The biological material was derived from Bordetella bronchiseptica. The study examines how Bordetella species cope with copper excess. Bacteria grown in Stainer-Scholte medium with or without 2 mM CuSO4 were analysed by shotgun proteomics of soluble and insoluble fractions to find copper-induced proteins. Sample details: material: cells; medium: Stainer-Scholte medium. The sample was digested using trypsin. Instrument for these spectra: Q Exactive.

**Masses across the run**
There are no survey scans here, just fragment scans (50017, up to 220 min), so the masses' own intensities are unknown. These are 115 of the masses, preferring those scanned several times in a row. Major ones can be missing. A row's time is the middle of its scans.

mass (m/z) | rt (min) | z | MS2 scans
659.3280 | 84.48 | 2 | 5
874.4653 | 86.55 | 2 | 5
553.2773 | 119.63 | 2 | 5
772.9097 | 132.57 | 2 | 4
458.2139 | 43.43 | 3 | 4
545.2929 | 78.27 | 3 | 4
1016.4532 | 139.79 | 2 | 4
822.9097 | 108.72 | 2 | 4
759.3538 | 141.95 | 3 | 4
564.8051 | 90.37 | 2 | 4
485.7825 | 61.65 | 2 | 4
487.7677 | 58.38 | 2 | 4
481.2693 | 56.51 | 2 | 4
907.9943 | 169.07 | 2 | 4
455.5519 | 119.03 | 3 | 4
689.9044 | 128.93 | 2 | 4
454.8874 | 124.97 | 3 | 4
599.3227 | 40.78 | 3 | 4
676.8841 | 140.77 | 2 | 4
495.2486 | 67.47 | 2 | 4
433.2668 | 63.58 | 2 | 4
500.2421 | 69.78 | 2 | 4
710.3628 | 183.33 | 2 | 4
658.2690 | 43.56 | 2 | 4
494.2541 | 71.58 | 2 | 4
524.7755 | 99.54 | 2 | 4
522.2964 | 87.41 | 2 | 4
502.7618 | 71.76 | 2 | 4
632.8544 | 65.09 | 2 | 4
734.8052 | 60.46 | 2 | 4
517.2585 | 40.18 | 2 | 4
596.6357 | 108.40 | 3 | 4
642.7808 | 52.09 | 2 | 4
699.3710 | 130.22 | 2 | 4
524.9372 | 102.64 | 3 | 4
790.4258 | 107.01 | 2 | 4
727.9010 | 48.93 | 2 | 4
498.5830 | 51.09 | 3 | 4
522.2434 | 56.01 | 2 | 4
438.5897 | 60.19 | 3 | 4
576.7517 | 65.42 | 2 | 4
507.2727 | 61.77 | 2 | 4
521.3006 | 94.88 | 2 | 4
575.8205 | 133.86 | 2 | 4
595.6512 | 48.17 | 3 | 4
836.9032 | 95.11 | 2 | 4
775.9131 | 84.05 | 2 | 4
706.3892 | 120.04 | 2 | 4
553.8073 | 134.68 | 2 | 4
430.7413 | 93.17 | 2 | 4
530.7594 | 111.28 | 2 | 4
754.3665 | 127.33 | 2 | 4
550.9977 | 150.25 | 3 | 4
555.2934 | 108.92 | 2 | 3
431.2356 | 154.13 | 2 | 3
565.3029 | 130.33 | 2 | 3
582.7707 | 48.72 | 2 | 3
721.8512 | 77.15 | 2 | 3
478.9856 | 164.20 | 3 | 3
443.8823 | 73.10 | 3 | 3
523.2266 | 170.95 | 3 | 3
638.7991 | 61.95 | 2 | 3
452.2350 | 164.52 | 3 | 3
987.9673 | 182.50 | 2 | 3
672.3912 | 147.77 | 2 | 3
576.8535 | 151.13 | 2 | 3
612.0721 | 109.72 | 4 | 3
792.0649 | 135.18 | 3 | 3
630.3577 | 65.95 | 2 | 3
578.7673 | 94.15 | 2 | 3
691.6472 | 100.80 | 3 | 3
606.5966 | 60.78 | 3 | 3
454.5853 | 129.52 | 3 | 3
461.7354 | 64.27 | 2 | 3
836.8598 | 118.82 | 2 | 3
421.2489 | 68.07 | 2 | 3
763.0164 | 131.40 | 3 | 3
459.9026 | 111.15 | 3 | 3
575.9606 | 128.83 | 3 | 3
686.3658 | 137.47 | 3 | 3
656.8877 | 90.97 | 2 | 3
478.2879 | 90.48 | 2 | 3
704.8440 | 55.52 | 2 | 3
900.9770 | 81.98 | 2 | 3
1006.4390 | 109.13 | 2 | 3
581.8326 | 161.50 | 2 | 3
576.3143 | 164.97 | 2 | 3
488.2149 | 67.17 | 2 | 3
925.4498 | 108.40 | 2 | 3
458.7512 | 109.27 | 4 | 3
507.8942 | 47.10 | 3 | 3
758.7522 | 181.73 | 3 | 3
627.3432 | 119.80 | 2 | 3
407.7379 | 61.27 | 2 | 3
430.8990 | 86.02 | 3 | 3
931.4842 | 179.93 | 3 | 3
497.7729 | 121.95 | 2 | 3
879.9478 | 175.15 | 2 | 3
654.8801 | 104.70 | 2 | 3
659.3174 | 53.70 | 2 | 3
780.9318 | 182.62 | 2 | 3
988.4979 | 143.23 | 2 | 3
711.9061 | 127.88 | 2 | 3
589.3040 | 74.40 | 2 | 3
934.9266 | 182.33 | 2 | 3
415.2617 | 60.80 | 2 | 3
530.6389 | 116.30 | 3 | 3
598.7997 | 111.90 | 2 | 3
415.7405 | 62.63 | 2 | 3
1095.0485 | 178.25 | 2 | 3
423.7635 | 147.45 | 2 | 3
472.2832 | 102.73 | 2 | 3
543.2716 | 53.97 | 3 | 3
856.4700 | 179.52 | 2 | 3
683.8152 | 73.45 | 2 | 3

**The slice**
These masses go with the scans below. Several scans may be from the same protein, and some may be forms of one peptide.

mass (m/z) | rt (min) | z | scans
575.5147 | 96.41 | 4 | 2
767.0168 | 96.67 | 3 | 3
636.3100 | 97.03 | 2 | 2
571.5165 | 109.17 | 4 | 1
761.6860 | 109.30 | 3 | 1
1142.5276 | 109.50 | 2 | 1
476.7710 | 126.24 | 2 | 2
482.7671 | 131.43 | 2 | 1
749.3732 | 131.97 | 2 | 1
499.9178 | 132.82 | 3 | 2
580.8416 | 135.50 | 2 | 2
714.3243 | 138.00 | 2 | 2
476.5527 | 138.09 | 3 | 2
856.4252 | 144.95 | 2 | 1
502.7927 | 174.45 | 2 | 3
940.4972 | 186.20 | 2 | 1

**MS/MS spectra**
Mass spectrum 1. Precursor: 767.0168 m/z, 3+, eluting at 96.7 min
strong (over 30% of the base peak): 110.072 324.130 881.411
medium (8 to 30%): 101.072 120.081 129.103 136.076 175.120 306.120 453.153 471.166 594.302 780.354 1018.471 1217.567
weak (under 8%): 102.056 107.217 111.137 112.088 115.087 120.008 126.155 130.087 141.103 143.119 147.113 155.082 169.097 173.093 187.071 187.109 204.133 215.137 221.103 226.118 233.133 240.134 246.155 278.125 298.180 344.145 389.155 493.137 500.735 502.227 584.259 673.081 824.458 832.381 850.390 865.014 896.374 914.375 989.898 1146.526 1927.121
Peak labels:
- 175.120: y(1)
- 246.155: y(2)
- 594.302: y(5)
- 780.354: y(7)
- 881.411: y(8)
- 1018.471: y(9)
- 1146.526: y(10)
- 1217.567: y(11)
- 187.071: b(2)
- 324.130: b(3)
- 471.166: b(4)
- 584.259: b(5)
- 914.375: b(8)
- 500.735: y(9)-H2O^2+
- 306.120: b(3)-H2O
- 453.153: b(4)-H2O
- 850.390: b(8)-CH4SO
- 896.374: b(8)-H2O
- 102.056: a(1)
- 141.103: int. PA-CO
- 155.082: int. GP
- 169.097: int. PA
- 226.118: int. GPA
- 240.134: int. PAA
- 101.072: Imm-Q
- 110.072: Imm-H
- 112.088: Imm-R-NH3
- 120.081: Imm-F
First choice: EGHM[Oxidation]LC[Carbamidomethyl]LGPAAQHTGEFNSAR
Estimated probability: 99%
From: Glycosyl hydrolase (BB4172, A0A0H3LWI1)

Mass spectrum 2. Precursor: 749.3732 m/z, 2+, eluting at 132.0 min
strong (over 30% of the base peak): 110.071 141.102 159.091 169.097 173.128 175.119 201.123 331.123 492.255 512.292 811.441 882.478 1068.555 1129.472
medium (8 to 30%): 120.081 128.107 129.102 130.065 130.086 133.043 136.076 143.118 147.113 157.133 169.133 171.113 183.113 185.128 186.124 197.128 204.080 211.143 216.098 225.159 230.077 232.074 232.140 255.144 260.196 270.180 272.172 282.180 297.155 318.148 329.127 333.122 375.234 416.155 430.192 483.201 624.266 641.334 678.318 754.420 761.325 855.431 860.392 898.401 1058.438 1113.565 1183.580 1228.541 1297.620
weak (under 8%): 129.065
Peak labels:
- 175.119: y(1)
- 375.234: y(3)
- 512.292: y(4)
- 641.334: y(5)
- 754.420: y(6)
- 811.441: y(7)
- 882.478: y(8)
- 1068.555: y(9)
- 1183.580: y(10)
- 1297.620: y(11)
- 201.123: b(2)
- 430.192: b(4)
- 183.113: b(2)-H2O
- 297.155: b(3)-H2O
- 173.128: a(2)
- 129.065: int. AG
- 143.118: int. GL-CO
- 171.113: int. GL
- 216.098: int. TN
- 230.077: int. ND
- 331.123: int. TND
- 416.155: int. NDW
- 110.071: Imm-H
- 159.091: Imm-W
First choice: VTNDWAGLEHSLR
Estimated probability: 99%
From: Glycosyl hydrolase (BB4172, A0A0H3LWI1)

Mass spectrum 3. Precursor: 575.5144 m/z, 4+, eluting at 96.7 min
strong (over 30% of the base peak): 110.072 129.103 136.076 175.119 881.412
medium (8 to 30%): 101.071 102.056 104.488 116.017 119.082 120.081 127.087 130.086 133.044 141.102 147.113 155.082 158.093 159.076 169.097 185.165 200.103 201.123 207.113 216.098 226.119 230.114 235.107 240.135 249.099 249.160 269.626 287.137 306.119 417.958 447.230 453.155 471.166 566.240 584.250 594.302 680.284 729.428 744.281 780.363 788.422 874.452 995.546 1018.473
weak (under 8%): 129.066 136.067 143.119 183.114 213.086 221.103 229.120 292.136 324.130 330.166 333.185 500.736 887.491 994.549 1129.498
The same neutral mass as scan 1, at another charge and at about the same time. Recurring here: scan 1's b(3), b(4), b(5), y(1), y(5), y(7), y(8) and y(9).
Peak labels:
- 175.119: y(1)
- 333.185: y(3)
- 447.230: y(4)
- 594.302: y(5)
- 780.363: y(7)
- 881.412: y(8)
- 1018.473: y(9)
- 324.130: b(3)
- 471.166: b(4)
- 584.250: b(5)
- 744.281: b(6)
- 158.093: y(1)-NH3
- 500.736: y(9)-H2O^2+
- 1129.498: y(10)-NH3
- 306.119: b(3)-H2O
- 453.155: b(4)-H2O
- 566.240: b(5)-H2O
- 680.284: b(6)-CH4SO
- 102.056: a(1)
- 159.076: a(2)
- 226.119: int. GPA
- 240.135: int. PAA
- 101.071: Imm-Q
- 110.072: Imm-H
- 120.081: Imm-F
- 133.044: Imm-C(cam)
First choice: EGHM[Oxidation]LC[Carbamidomethyl]LGPAAQHTGEFNSAR
Estimated probability: 99%
From: Glycosyl hydrolase (BB4172, A0A0H3LWI1)

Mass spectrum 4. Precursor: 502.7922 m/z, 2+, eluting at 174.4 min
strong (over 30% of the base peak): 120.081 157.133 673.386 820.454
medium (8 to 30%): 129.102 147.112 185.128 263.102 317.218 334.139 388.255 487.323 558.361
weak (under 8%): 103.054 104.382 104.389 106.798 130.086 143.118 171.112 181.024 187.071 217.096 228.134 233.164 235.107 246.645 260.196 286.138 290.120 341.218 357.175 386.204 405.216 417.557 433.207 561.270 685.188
Peak labels:
- 147.112: y(1)
- 260.196: y(2)
- 317.218: y(3)
- 388.255: y(4)
- 487.323: y(5)
- 558.361: y(6)
- 673.386: y(7)
- 820.454: y(8)
- 185.128: b(2)
- 129.102: y(1)-H2O
- 130.086: y(1)-NH3
- 157.133: a(2)
- 143.118: int. AV-CO
- 171.112: int. AV
- 187.071: int. DA
- 228.134: int. VAG
- 235.107: int. FD-CO
- 263.102: int. FD
- 286.138: int. DAV
- 334.139: int. FDA
- 341.218: int. VAGL
- 357.175: int. DAVA
- 433.207: int. FDAV
- 120.081: Imm-F
First choice: ALFDAVAGLK
Estimated probability: 99%
From: Glycosyl hydrolase (BB4172, A0A0H3LWI1)

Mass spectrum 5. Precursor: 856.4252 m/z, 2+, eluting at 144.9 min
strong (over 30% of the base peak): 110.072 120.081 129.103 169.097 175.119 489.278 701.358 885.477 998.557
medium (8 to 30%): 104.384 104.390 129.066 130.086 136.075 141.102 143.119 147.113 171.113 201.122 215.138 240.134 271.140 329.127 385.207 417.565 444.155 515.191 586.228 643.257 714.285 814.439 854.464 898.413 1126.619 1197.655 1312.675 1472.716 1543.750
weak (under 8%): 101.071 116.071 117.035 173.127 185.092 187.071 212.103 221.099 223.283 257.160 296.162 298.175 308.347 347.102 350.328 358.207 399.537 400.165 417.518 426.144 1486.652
Peak labels:
- 175.119: y(1)
- 489.278: y(5)
- 701.358: y(7)
- 814.439: y(8)
- 885.477: y(9)
- 998.557: y(10)
- 1126.619: y(11)
- 1197.655: y(12)
- 1312.675: y(13)
- 1472.716: y(14)
- 1543.750: y(15)
- 169.097: b(2)
- 240.134: b(3)
- 400.165: b(4)
- 515.191: b(5)
- 586.228: b(6)
- 714.285: b(7)
- 898.413: b(9)
- 141.102: a(2)
- 187.071: int. DA
- 329.127: int. PAC[Carbamidomethyl]
- 347.102: int. AC[Carbamidomethyl]D
- 444.155: int. PAC[Carbamidomethyl]D
- 101.071: Imm-Q
First choice: APAC[Carbamidomethyl]DAQIAIPDGVSAR
Estimated probability: 99%
From: Glycosyl hydrolase (BB4172, A0A0H3LWI1)

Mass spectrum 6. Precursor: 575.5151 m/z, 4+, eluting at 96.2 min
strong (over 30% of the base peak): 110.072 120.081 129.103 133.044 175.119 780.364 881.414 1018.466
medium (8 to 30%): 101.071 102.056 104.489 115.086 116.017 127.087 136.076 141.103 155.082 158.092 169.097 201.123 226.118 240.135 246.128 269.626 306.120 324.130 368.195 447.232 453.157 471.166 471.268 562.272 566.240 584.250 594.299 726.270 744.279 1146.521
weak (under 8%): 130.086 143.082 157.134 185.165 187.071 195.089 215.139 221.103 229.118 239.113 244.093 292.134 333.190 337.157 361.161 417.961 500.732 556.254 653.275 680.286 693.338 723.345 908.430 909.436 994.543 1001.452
The same neutral mass as scan 1, at another charge. The peaks in common include that scan's b(4), b(5), y(1), y(5), y(7), y(8), y(9) and y(10).
Peak labels:
- 175.119: y(1)
- 333.190: y(3)
- 447.232: y(4)
- 594.299: y(5)
- 723.345: y(6)
- 780.364: y(7)
- 881.414: y(8)
- 1018.466: y(9)
- 1146.521: y(10)
- 693.338: y(13)^2+
- 187.071: b(2)
- 324.130: b(3)
- 471.166: b(4)
- 584.250: b(5)
- 744.279: b(6)
- 158.092: y(1)-NH3
- 1001.452: y(9)-NH3
- 500.732: y(9)-H2O^2+
- 306.120: b(3)-H2O
- 453.157: b(4)-H2O
- 566.240: b(5)-H2O
- 680.286: b(6)-CH4SO
- 726.270: b(6)-H2O
- 102.056: a(1)
- 556.254: a(5)
- 115.086: int. AA-CO
- 127.087: int. GP-CO
- 141.103: int. PA-CO
- 143.082: int. AA
- 155.082: int. GP
- 169.097: int. PA
- 195.089: int. GH
- 221.103: int. HT-H2O
- 226.118: int. GPA
- 239.113: int. HT
- 240.135: int. PAA
- 368.195: int. PAAQ
- 101.071: Imm-Q
- 110.072: Imm-H
- 120.081: Imm-F
- 133.044: Imm-C(cam)
First choice: EGHM[Oxidation]LC[Carbamidomethyl]LGPAAQHTGEFNSAR
Estimated probability: 99%
From: Glycosyl hydrolase (BB4172, A0A0H3LWI1)

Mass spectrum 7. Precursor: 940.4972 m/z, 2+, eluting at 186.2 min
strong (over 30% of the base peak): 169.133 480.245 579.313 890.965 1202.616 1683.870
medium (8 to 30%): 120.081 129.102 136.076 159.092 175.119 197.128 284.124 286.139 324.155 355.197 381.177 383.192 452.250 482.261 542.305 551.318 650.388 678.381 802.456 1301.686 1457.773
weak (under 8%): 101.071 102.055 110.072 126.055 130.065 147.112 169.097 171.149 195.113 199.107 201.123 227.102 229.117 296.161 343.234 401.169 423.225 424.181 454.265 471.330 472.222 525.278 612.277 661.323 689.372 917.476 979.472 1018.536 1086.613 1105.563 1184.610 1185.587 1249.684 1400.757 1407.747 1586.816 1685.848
Peak labels:
- 175.119: y(1)
- 542.305: y(5)
- 689.372: y(6)
- 802.456: y(7)
- 917.476: y(8)
- 1018.536: y(9)
- 1105.563: y(10)
- 1202.616: y(11)
- 1301.686: y(12)
- 1400.757: y(13)
- 1457.773: y(14)
- 1586.816: y(15)
- 1683.870: y(16)
- 890.965: y(17)^2+
- 197.128: b(2)
- 423.225: b(4)
- 480.245: b(5)
- 579.313: b(6)
- 678.381: b(7)
- 525.278: y(5)-NH3
- 1184.610: y(11)-H2O
- 1185.587: y(11)-NH3
- 169.133: a(2)
- 452.250: a(5)
- 551.318: a(6)
- 650.388: a(7)
- 169.097: int. PA
- 195.113: int. PP
- 199.107: int. PE-CO
- 201.123: int. DL-CO
- 227.102: int. PE
- 229.117: int. DL
- 284.124: int. PEG
- 286.139: int. EGV
- 324.155: int. PPE
- 381.177: int. PPEG
- 383.192: int. PEGV
- 401.169: int. PSTD
- 482.261: int. PEGVV
- 661.323: int. PSTDLF
- 101.071: Imm-Q
- 102.055: Imm-E
- 120.081: Imm-F
First choice: VPPEGVVPSTDLFPAAQR
Estimated probability: 99%
From: Glycosyl hydrolase (BB4172, A0A0H3LWI1)

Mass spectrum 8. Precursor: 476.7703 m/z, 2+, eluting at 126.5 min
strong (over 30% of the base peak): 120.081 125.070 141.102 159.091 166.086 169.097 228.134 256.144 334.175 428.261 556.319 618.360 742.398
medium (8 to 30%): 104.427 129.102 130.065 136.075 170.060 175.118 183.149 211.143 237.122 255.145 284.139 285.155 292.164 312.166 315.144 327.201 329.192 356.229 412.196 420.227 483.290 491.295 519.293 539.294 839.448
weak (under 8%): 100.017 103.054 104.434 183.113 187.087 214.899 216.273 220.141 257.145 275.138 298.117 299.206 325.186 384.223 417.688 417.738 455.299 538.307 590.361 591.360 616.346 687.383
Peak labels:
- 175.118: y(1)
- 329.192: y(3)
- 428.261: y(4)
- 556.319: y(5)
- 742.398: y(6)
- 839.448: y(7)
- 420.227: y(7)^2+
- 211.143: b(2)
- 255.145: y(2)-NH3
- 312.166: y(3)-NH3
- 539.294: y(5)-NH3
- 183.149: a(2)
- 285.155: int. QVG
- 412.196: int. PWQ
- 159.091: Imm-W
First choice: LPWQVGPR
Estimated probability: 99%
From: Glycosyl hydrolase (BB4172, A0A0H3LWI1)

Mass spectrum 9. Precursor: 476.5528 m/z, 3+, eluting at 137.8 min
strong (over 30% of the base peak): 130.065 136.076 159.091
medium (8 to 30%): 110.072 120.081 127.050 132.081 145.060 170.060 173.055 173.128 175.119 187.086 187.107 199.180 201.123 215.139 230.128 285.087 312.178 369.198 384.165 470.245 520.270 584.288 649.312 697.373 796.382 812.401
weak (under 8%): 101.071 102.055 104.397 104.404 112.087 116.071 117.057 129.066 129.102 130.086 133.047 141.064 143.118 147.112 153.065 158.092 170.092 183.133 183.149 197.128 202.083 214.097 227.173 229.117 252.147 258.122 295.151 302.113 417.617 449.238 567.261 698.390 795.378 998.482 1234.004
Peak labels:
- 175.119: y(1)
- 312.178: y(2)
- 369.198: y(3)
- 470.245: y(4)
- 584.288: y(5)
- 697.373: y(6)
- 812.401: y(7)
- 998.482: y(8)
- 173.055: b(2)
- 158.092: y(1)-NH3
- 295.151: y(2)-NH3
- 567.261: y(5)-NH3
- 795.378: y(7)-NH3
- 145.060: a(2)
- 110.072: Imm-H
- 112.087: Imm-R-NH3
- 159.091: Imm-W
First choice: GDAWWDLNTGHR
Estimated probability: 99%
From: Glycosyl hydrolase (BB4172, A0A0H3LWI1)
Likely also present: ILNSGYDVEIFEAHHR (4+), giving b(2) 227.173, y(3) 449.238, y(4) 520.270, y(5) 649.312, y(6) 796.382

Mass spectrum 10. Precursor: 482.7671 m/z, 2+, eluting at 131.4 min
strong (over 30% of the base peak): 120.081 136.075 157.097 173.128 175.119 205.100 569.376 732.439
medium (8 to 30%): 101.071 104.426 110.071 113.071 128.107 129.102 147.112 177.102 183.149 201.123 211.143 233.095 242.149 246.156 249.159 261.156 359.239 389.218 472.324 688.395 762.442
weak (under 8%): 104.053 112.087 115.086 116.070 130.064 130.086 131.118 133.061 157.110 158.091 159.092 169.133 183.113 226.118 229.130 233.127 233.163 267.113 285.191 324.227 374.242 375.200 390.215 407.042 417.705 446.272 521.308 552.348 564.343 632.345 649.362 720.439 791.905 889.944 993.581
Peak labels:
- 175.119: y(1)
- 246.156: y(2)
- 359.239: y(3)
- 472.324: y(4)
- 569.376: y(5)
- 285.191: y(5)^2+
- 732.439: y(6)
- 233.095: b(2)
- 157.110: y(1)-H2O
- 158.091: y(1)-NH3
- 229.130: y(2)-NH3
- 552.348: y(5)-NH3
- 205.100: a(2)
- 324.227: int. PLL
- 104.053: Imm-M
- 112.087: Imm-R-NH3
- 136.075: Imm-Y
First choice: TMYPLLAR
Estimated probability: 99%
From: Glycosyl hydrolase (BB4172, A0A0H3LWI1)

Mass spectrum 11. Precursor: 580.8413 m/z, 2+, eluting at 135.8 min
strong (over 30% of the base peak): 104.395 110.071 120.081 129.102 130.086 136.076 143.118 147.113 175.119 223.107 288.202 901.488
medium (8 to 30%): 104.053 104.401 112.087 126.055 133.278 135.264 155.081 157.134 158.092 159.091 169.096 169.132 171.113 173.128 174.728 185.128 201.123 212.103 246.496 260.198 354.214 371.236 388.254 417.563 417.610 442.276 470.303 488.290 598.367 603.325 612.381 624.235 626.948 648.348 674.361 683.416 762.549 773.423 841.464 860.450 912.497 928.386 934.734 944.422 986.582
Relative to scan 4, this peptide measures about 156.10 Da heavier. Shared peaks include scan 4's y(1), y(2) and y(4).
Peak labels:
- 147.113: y(1)
- 260.198: y(2)
- 388.254: y(4)
- 603.325: b(5)
- 674.361: b(6)
- 773.423: b(7)
- 901.488: b(9)
- 129.102: y(1)-H2O
- 130.086: y(1)-NH3
- 112.087: Imm-R-NH3
- 120.081: Imm-F
First choice: RALFDAVAGLK
Estimated probability: 99%
From: Glycosyl hydrolase (BB4172, A0A0H3LWI1)

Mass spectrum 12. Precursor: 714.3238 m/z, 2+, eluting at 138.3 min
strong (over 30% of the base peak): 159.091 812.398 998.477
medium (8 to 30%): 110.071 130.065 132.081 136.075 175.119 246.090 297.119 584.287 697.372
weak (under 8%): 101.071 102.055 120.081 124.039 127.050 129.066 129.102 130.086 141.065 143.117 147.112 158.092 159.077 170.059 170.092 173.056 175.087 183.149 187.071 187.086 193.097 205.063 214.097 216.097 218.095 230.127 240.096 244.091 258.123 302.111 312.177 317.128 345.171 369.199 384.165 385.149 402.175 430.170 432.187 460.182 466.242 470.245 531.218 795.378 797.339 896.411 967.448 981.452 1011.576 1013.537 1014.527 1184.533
Same neutral mass as scan 9, at another charge and at about the same time. The peaks in common include scan 9's y(1), y(2), y(3), y(4), y(5), y(6), y(7) and y(8).
Peak labels:
- 175.119: y(1)
- 312.177: y(2)
- 369.199: y(3)
- 470.245: y(4)
- 584.287: y(5)
- 697.372: y(6)
- 812.398: y(7)
- 998.477: y(8)
- 173.056: b(2)
- 244.091: b(3)
- 430.170: b(4)
- 158.092: y(1)-NH3
- 795.378: y(7)-NH3
- 981.452: y(8)-NH3
- 216.097: a(3)
- 402.175: a(4)
- 141.065: int. TG-H2O
- 159.077: int. TG
- 187.071: int. DA
- 230.127: int. AW-CO
- 258.123: int. AW
- 302.111: int. WD
- 110.071: Imm-H
- 159.091: Imm-W
First choice: GDAWWDLNTGHR
Estimated probability: 99%
From: Glycosyl hydrolase (BB4172, A0A0H3LWI1)

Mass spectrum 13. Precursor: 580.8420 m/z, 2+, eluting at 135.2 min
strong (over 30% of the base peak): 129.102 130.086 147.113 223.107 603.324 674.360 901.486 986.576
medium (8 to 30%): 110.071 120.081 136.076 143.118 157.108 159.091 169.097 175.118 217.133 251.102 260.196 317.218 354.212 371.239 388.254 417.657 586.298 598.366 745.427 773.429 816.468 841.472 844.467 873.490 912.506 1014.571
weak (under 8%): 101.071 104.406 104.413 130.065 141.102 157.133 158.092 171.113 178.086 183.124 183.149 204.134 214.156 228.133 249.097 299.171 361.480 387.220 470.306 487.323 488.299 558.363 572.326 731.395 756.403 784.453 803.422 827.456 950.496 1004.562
Same precursor as scan 11. The peaks in common include that scan's b(5), b(6), b(7), b(9), y(1), y(2) and y(4).
Peak labels:
- 147.113: y(1)
- 260.196: y(2)
- 317.218: y(3)
- 388.254: y(4)
- 487.323: y(5)
- 558.363: y(6)
- 488.299: b(4)
- 603.324: b(5)
- 674.360: b(6)
- 773.429: b(7)
- 387.220: b(7)^2+
- 844.467: b(8)
- 901.486: b(9)
- 1014.571: b(10)
- 129.102: y(1)-H2O
- 130.086: y(1)-NH3
- 803.422: y(8)-NH3
- 586.298: b(5)-NH3
- 756.403: b(7)-NH3
- 816.468: a(8)
- 873.490: a(9)
- 986.576: a(10)
- 572.326: precursor-NH3^2+
- 143.118: int. AV-CO
- 171.113: int. AV
- 228.133: int. VAG
- 299.171: int. AVAG
- 120.081: Imm-F
First choice: RALFDAVAGLK
Estimated probability: 99%
From: Glycosyl hydrolase (BB4172, A0A0H3LWI1)
Likely also present: SYAGWQVPVR (2+), giving y(1) 175.118, b(2) 251.102, y(3) 371.239, y(4) 470.306, y(5) 598.366, y(8) 912.506

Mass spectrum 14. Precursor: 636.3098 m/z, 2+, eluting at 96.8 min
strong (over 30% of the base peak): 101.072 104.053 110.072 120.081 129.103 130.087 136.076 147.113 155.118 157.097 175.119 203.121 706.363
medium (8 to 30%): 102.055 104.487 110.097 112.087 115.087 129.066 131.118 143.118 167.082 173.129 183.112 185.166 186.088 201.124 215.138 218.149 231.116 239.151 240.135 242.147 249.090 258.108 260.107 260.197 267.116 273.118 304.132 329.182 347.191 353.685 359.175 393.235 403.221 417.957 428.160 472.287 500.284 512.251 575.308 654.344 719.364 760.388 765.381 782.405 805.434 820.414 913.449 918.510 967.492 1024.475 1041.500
Peak labels:
- 147.113: y(1)
- 260.197: y(2)
- 654.344: y(6)
- 782.405: y(7)
- 913.449: y(8)
- 1041.500: y(9)
- 231.116: b(2)
- 359.175: b(3)
- 129.103: y(1)-H2O
- 130.087: y(1)-NH3
- 765.381: y(7)-NH3
- 1024.475: y(9)-NH3
- 512.251: y(9)-H2O^2+
- 203.121: a(2)
- 273.118: int. QGS
- 101.072: Imm-Q
- 104.053: Imm-M
- 136.076: Imm-Y
First choice: VMQMQGSSYIK
Estimated probability: 99%
From: Glycosyl hydrolase (BB4172, A0A0H3LWI1)
Likely also present: VRHPSEVLQVGQEVEAK (3+), giving y(2) 218.149, y(3) 347.191, b(3) 393.235, y(5) 575.308, b(6) 706.363, y(7) 760.388, b(7) 805.434, b(8) 918.510

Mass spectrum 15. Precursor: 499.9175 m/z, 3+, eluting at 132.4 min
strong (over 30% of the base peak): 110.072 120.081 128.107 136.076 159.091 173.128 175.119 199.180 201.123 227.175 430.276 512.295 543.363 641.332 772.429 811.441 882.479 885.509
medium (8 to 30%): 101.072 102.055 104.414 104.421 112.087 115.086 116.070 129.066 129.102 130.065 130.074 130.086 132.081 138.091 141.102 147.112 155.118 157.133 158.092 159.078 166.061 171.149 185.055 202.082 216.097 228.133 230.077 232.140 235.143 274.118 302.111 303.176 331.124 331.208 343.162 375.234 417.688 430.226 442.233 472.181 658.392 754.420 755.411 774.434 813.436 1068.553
The same neutral mass as scan 2, in a different charge state and at about the same time. The peaks in common include that scan's y(1), y(3), y(4), y(5), y(6), y(7), y(8) and y(9).
Peak labels:
- 175.119: y(1)
- 375.234: y(3)
- 512.295: y(4)
- 641.332: y(5)
- 754.420: y(6)
- 811.441: y(7)
- 882.479: y(8)
- 1068.553: y(9)
- 201.123: b(2)
- 158.092: y(1)-NH3
- 173.128: a(2)
- 331.124: int. TND
- 102.055: Imm-E
- 110.072: Imm-H
- 112.087: Imm-R-NH3
- 159.091: Imm-W
First choice: VTNDWAGLEHSLR
Estimated probability: 99%
From: Glycosyl hydrolase (BB4172, A0A0H3LWI1)

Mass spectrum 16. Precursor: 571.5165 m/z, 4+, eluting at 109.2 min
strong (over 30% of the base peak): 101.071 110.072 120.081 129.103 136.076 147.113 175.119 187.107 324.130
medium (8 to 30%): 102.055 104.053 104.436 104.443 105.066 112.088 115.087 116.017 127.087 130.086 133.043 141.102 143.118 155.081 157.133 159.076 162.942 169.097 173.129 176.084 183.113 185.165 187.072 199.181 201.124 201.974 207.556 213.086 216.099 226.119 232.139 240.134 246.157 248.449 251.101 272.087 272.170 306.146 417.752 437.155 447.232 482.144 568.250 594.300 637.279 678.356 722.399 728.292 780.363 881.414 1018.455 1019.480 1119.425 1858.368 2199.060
Compared with scan 3, the neutral mass is about 15.99 Da lighter. Recurring here: that scan's b(3), y(1), y(4), y(5), y(7) and y(8). Shifted by that mass: that scan's b(5) to 568.250, b(6) to 728.292.
Peak labels:
- 175.119: y(1)
- 246.157: y(2)
- 447.232: y(4)
- 594.300: y(5)
- 780.363: y(7)
- 881.414: y(8)
- 187.072: b(2)
- 324.130: b(3)
- 568.250: b(5)
- 728.292: b(6)
- 102.055: a(1)
- 159.076: a(2)
- 226.119: int. GPA
- 240.134: int. PAA
- 101.071: Imm-Q
- 104.053: Imm-M
- 110.072: Imm-H
- 112.088: Imm-R-NH3
- 120.081: Imm-F
- 133.043: Imm-C(cam)
First choice: EGHMLC[Carbamidomethyl]LGPAAQHTGEFNSAR
Estimated probability: 99%
From: Glycosyl hydrolase (BB4172, A0A0H3LWI1)

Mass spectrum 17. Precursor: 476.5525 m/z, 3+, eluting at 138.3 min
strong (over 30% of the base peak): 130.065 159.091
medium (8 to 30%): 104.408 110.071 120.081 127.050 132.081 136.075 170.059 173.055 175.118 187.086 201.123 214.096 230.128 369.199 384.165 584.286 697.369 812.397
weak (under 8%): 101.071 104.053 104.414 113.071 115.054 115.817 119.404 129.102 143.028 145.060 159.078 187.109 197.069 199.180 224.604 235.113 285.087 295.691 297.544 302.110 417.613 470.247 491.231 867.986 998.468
The same precursor as scan 9. Recurring here: scan 9's b(2), y(1), y(3), y(4), y(5), y(6), y(7) and y(8).
Peak labels:
- 175.118: y(1)
- 369.199: y(3)
- 470.247: y(4)
- 584.286: y(5)
- 697.369: y(6)
- 812.397: y(7)
- 998.468: y(8)
- 173.055: b(2)
- 491.231: y(8)-NH3^2+
- 145.060: a(2)
- 302.110: int. WD
- 110.071: Imm-H
- 159.091: Imm-W
First choice: GDAWWDLNTGHR
Estimated probability: 99%
From: Glycosyl hydrolase (BB4172, A0A0H3LWI1)

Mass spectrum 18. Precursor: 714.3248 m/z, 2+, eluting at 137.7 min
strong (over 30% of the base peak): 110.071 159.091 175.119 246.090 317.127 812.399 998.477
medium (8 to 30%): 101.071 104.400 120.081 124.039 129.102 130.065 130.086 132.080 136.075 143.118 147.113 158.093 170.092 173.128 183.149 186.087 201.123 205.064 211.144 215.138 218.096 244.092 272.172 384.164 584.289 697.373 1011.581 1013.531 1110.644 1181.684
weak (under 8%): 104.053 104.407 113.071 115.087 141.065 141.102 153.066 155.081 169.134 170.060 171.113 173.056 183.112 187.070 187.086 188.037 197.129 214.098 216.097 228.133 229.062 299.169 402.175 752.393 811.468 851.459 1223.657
Same neutral mass as scan 17, at another charge. Shared peaks include scan 17's b(2), y(1), y(5), y(6), y(7) and y(8).
Peak labels:
- 175.119: y(1)
- 584.289: y(5)
- 697.373: y(6)
- 812.399: y(7)
- 998.477: y(8)
- 173.056: b(2)
- 244.092: b(3)
- 158.093: y(1)-NH3
- 216.097: a(3)
- 110.071: Imm-H
- 159.091: Imm-W
First choice: GDAWWDLNTGHR
Estimated probability: 99%
From: Glycosyl hydrolase (BB4172, A0A0H3LWI1)

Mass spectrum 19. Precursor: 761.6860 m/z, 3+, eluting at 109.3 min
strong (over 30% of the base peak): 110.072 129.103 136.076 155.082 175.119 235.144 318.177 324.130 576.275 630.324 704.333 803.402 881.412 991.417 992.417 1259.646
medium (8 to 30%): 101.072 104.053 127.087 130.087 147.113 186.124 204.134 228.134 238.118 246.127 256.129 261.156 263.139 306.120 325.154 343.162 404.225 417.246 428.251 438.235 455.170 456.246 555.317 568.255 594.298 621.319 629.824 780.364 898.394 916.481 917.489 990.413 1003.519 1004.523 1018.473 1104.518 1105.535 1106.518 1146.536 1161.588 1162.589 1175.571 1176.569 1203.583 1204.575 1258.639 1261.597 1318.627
Same neutral mass as scan 16, at another charge and at about the same time. Recurring here: scan 16's b(3), b(5), y(1), y(5), y(7) and y(8).
Peak labels:
- 175.119: y(1)
- 594.298: y(5)
- 780.364: y(7)
- 881.412: y(8)
- 1018.473: y(9)
- 1146.536: y(10)
- 324.130: b(3)
- 455.170: b(4)
- 568.255: b(5)
- 898.394: b(8)
- 306.120: b(3)-H2O
- 101.072: Imm-Q
- 104.053: Imm-M
- 110.072: Imm-H
First choice: EGHMLC[Carbamidomethyl]LGPAAQHTGEFNSAR
Estimated probability: 99%
From: Glycosyl hydrolase (BB4172, A0A0H3LWI1)
Likely also present: RGMVQGMDDIVGGGK (2+), giving y(1) 147.113, y(2) 204.134, y(3) 261.156, y(4) 318.177, y(5) 417.246, b(9) 990.413, y(12) 1175.571

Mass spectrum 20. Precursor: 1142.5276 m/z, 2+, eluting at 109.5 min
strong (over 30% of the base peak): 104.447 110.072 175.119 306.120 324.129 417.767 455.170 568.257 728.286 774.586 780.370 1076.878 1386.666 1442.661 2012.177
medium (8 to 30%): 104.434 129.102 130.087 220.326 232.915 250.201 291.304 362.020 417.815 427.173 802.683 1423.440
Peak labels:
- 175.119: y(1)
- 780.370: y(7)
- 1442.661: y(14)
- 324.129: b(3)
- 455.170: b(4)
- 568.257: b(5)
- 728.286: b(6)
- 306.120: b(3)-H2O
- 427.173: a(4)
- 110.072: Imm-H
First choice: EGHMLC[Carbamidomethyl]LGPAAQHTGEFNSAR picked at isotope +1
Estimated probability: 90%
From: Glycosyl hydrolase (BB4172, A0A0H3LWI1)

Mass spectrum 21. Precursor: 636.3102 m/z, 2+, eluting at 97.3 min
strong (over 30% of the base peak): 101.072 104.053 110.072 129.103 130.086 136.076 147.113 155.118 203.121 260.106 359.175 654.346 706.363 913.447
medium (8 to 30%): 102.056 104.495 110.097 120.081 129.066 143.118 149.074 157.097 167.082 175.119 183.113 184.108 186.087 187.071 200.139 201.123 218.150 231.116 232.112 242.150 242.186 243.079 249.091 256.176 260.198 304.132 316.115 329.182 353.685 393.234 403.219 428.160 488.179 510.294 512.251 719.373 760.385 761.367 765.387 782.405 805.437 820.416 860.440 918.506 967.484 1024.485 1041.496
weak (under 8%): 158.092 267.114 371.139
The same precursor as scan 14. The peaks in common include scan 14's b(2), b(3), y(1), y(2), y(6), y(7), y(8) and y(9).
Peak labels:
- 147.113: y(1)
- 260.198: y(2)
- 510.294: y(4)
- 654.346: y(6)
- 782.405: y(7)
- 913.447: y(8)
- 1041.496: y(9)
- 231.116: b(2)
- 359.175: b(3)
- 129.103: y(1)-H2O
- 130.086: y(1)-NH3
- 242.186: y(2)-H2O
- 1024.485: y(9)-NH3
- 512.251: y(9)-H2O^2+
- 203.121: a(2)
- 101.072: Imm-Q
- 104.053: Imm-M
- 136.076: Imm-Y
First choice: VMQMQGSSYIK
Estimated probability: 99%
From: Glycosyl hydrolase (BB4172, A0A0H3LWI1)

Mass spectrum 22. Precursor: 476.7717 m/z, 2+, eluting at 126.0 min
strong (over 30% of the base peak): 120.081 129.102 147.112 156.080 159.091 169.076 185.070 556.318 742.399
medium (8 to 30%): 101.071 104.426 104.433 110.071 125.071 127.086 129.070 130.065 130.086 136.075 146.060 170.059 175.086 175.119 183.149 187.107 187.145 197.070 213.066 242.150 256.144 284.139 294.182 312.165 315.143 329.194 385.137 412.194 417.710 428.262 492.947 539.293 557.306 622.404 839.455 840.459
Same precursor as scan 8. Shared peaks include scan 8's y(1), y(3), y(4), y(5), y(6) and y(7).
Peak labels:
- 175.119: y(1)
- 329.194: y(3)
- 428.262: y(4)
- 556.318: y(5)
- 742.399: y(6)
- 839.455: y(7)
- 312.165: y(3)-NH3
- 539.293: y(5)-NH3
- 183.149: a(2)
- 101.071: Imm-Q
- 159.091: Imm-W
First choice: LPWQVGPR
Estimated probability: 99%
From: Glycosyl hydrolase (BB4172, A0A0H3LWI1)

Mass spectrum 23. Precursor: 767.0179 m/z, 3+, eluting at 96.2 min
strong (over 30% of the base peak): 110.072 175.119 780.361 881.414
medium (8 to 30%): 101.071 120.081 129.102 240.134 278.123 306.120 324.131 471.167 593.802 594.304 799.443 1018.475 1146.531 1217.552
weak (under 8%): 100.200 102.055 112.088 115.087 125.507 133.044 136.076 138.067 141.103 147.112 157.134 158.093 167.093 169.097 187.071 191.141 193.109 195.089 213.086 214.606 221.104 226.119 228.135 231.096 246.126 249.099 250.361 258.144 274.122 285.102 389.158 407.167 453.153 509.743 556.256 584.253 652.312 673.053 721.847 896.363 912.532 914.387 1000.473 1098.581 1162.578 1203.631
Same neutral mass as scan 6, at another charge and at about the same time. Shared peaks include scan 6's b(4), b(5), y(1), y(5), y(7), y(8), y(9) and y(10).
Peak labels:
- 175.119: y(1)
- 594.304: y(5)
- 780.361: y(7)
- 881.414: y(8)
- 1018.475: y(9)
- 509.743: y(9)^2+
- 1146.531: y(10)
- 1217.552: y(11)
- 721.847: y(14)^2+
- 187.071: b(2)
- 324.131: b(3)
- 471.167: b(4)
- 584.253: b(5)
- 914.387: b(8)
- 158.093: y(1)-NH3
- 1000.473: y(9)-H2O
- 306.120: b(3)-H2O
- 407.167: b(4)-CH4SO
- 453.153: b(4)-H2O
- 896.363: b(8)-H2O
- 102.055: a(1)
- 556.256: a(5)
- 141.103: int. PA-CO
- 167.093: int. GH-CO
- 169.097: int. PA
- 195.089: int. GH
- 226.119: int. GPA
- 240.134: int. PAA
- 246.126: int. LC[Carbamidomethyl]-CO
- 274.122: int. LC[Carbamidomethyl]
- 285.102: int. HM[Oxidation]
- 101.071: Imm-Q
- 110.072: Imm-H
- 112.088: Imm-R-NH3
- 120.081: Imm-F
- 133.044: Imm-C(cam)
First choice: EGHM[Oxidation]LC[Carbamidomethyl]LGPAAQHTGEFNSAR
Estimated probability: 99%
From: Glycosyl hydrolase (BB4172, A0A0H3LWI1)

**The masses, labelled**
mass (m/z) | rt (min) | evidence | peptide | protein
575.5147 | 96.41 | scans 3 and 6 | EGHM[Oxidation]LC[Carbamidomethyl]LGPAAQHTGEFNSAR | Glycosyl hydrolase (A0A0H3LWI1)
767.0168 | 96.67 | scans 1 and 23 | EGHM[Oxidation]LC[Carbamidomethyl]LGPAAQHTGEFNSAR | Glycosyl hydrolase (A0A0H3LWI1)
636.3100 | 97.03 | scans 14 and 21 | VMQMQGSSYIK | Glycosyl hydrolase (A0A0H3LWI1)
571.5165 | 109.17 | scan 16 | EGHMLC[Carbamidomethyl]LGPAAQHTGEFNSAR | Glycosyl hydrolase (A0A0H3LWI1)
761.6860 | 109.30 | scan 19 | EGHMLC[Carbamidomethyl]LGPAAQHTGEFNSAR | Glycosyl hydrolase (A0A0H3LWI1)
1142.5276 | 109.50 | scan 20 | EGHMLC[Carbamidomethyl]LGPAAQHTGEFNSAR picked at isotope +1 | Glycosyl hydrolase (A0A0H3LWI1)
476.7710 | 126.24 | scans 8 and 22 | LPWQVGPR | Glycosyl hydrolase (A0A0H3LWI1)
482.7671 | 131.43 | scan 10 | TMYPLLAR | Glycosyl hydrolase (A0A0H3LWI1)
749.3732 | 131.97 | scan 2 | VTNDWAGLEHSLR | Glycosyl hydrolase (A0A0H3LWI1)
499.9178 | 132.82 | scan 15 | VTNDWAGLEHSLR | Glycosyl hydrolase (A0A0H3LWI1)
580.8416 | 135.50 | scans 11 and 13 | RALFDAVAGLK | Glycosyl hydrolase (A0A0H3LWI1)
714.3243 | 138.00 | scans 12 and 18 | GDAWWDLNTGHR | Glycosyl hydrolase (A0A0H3LWI1)
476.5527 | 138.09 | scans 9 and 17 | GDAWWDLNTGHR | Glycosyl hydrolase (A0A0H3LWI1)
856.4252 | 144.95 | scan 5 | APAC[Carbamidomethyl]DAQIAIPDGVSAR | Glycosyl hydrolase (A0A0H3LWI1)
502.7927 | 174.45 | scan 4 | ALFDAVAGLK | Glycosyl hydrolase (A0A0H3LWI1)
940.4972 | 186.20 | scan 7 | VPPEGVVPSTDLFPAAQR | Glycosyl hydrolase (A0A0H3LWI1)

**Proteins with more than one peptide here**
- Scans 1, 2, 3, 4, 5, 6, 7, 8, 9, 10, 11, 12, 13, 14, 15, 16, 17, 18, 19, 20, 21, 22 and 23: 10 peptides of Glycosyl hydrolase (BB4172, A0A0H3LWI1). These scans cover residues 403-419, 429-486, 626-637, 659-679 and 703-713 of its 741 residues.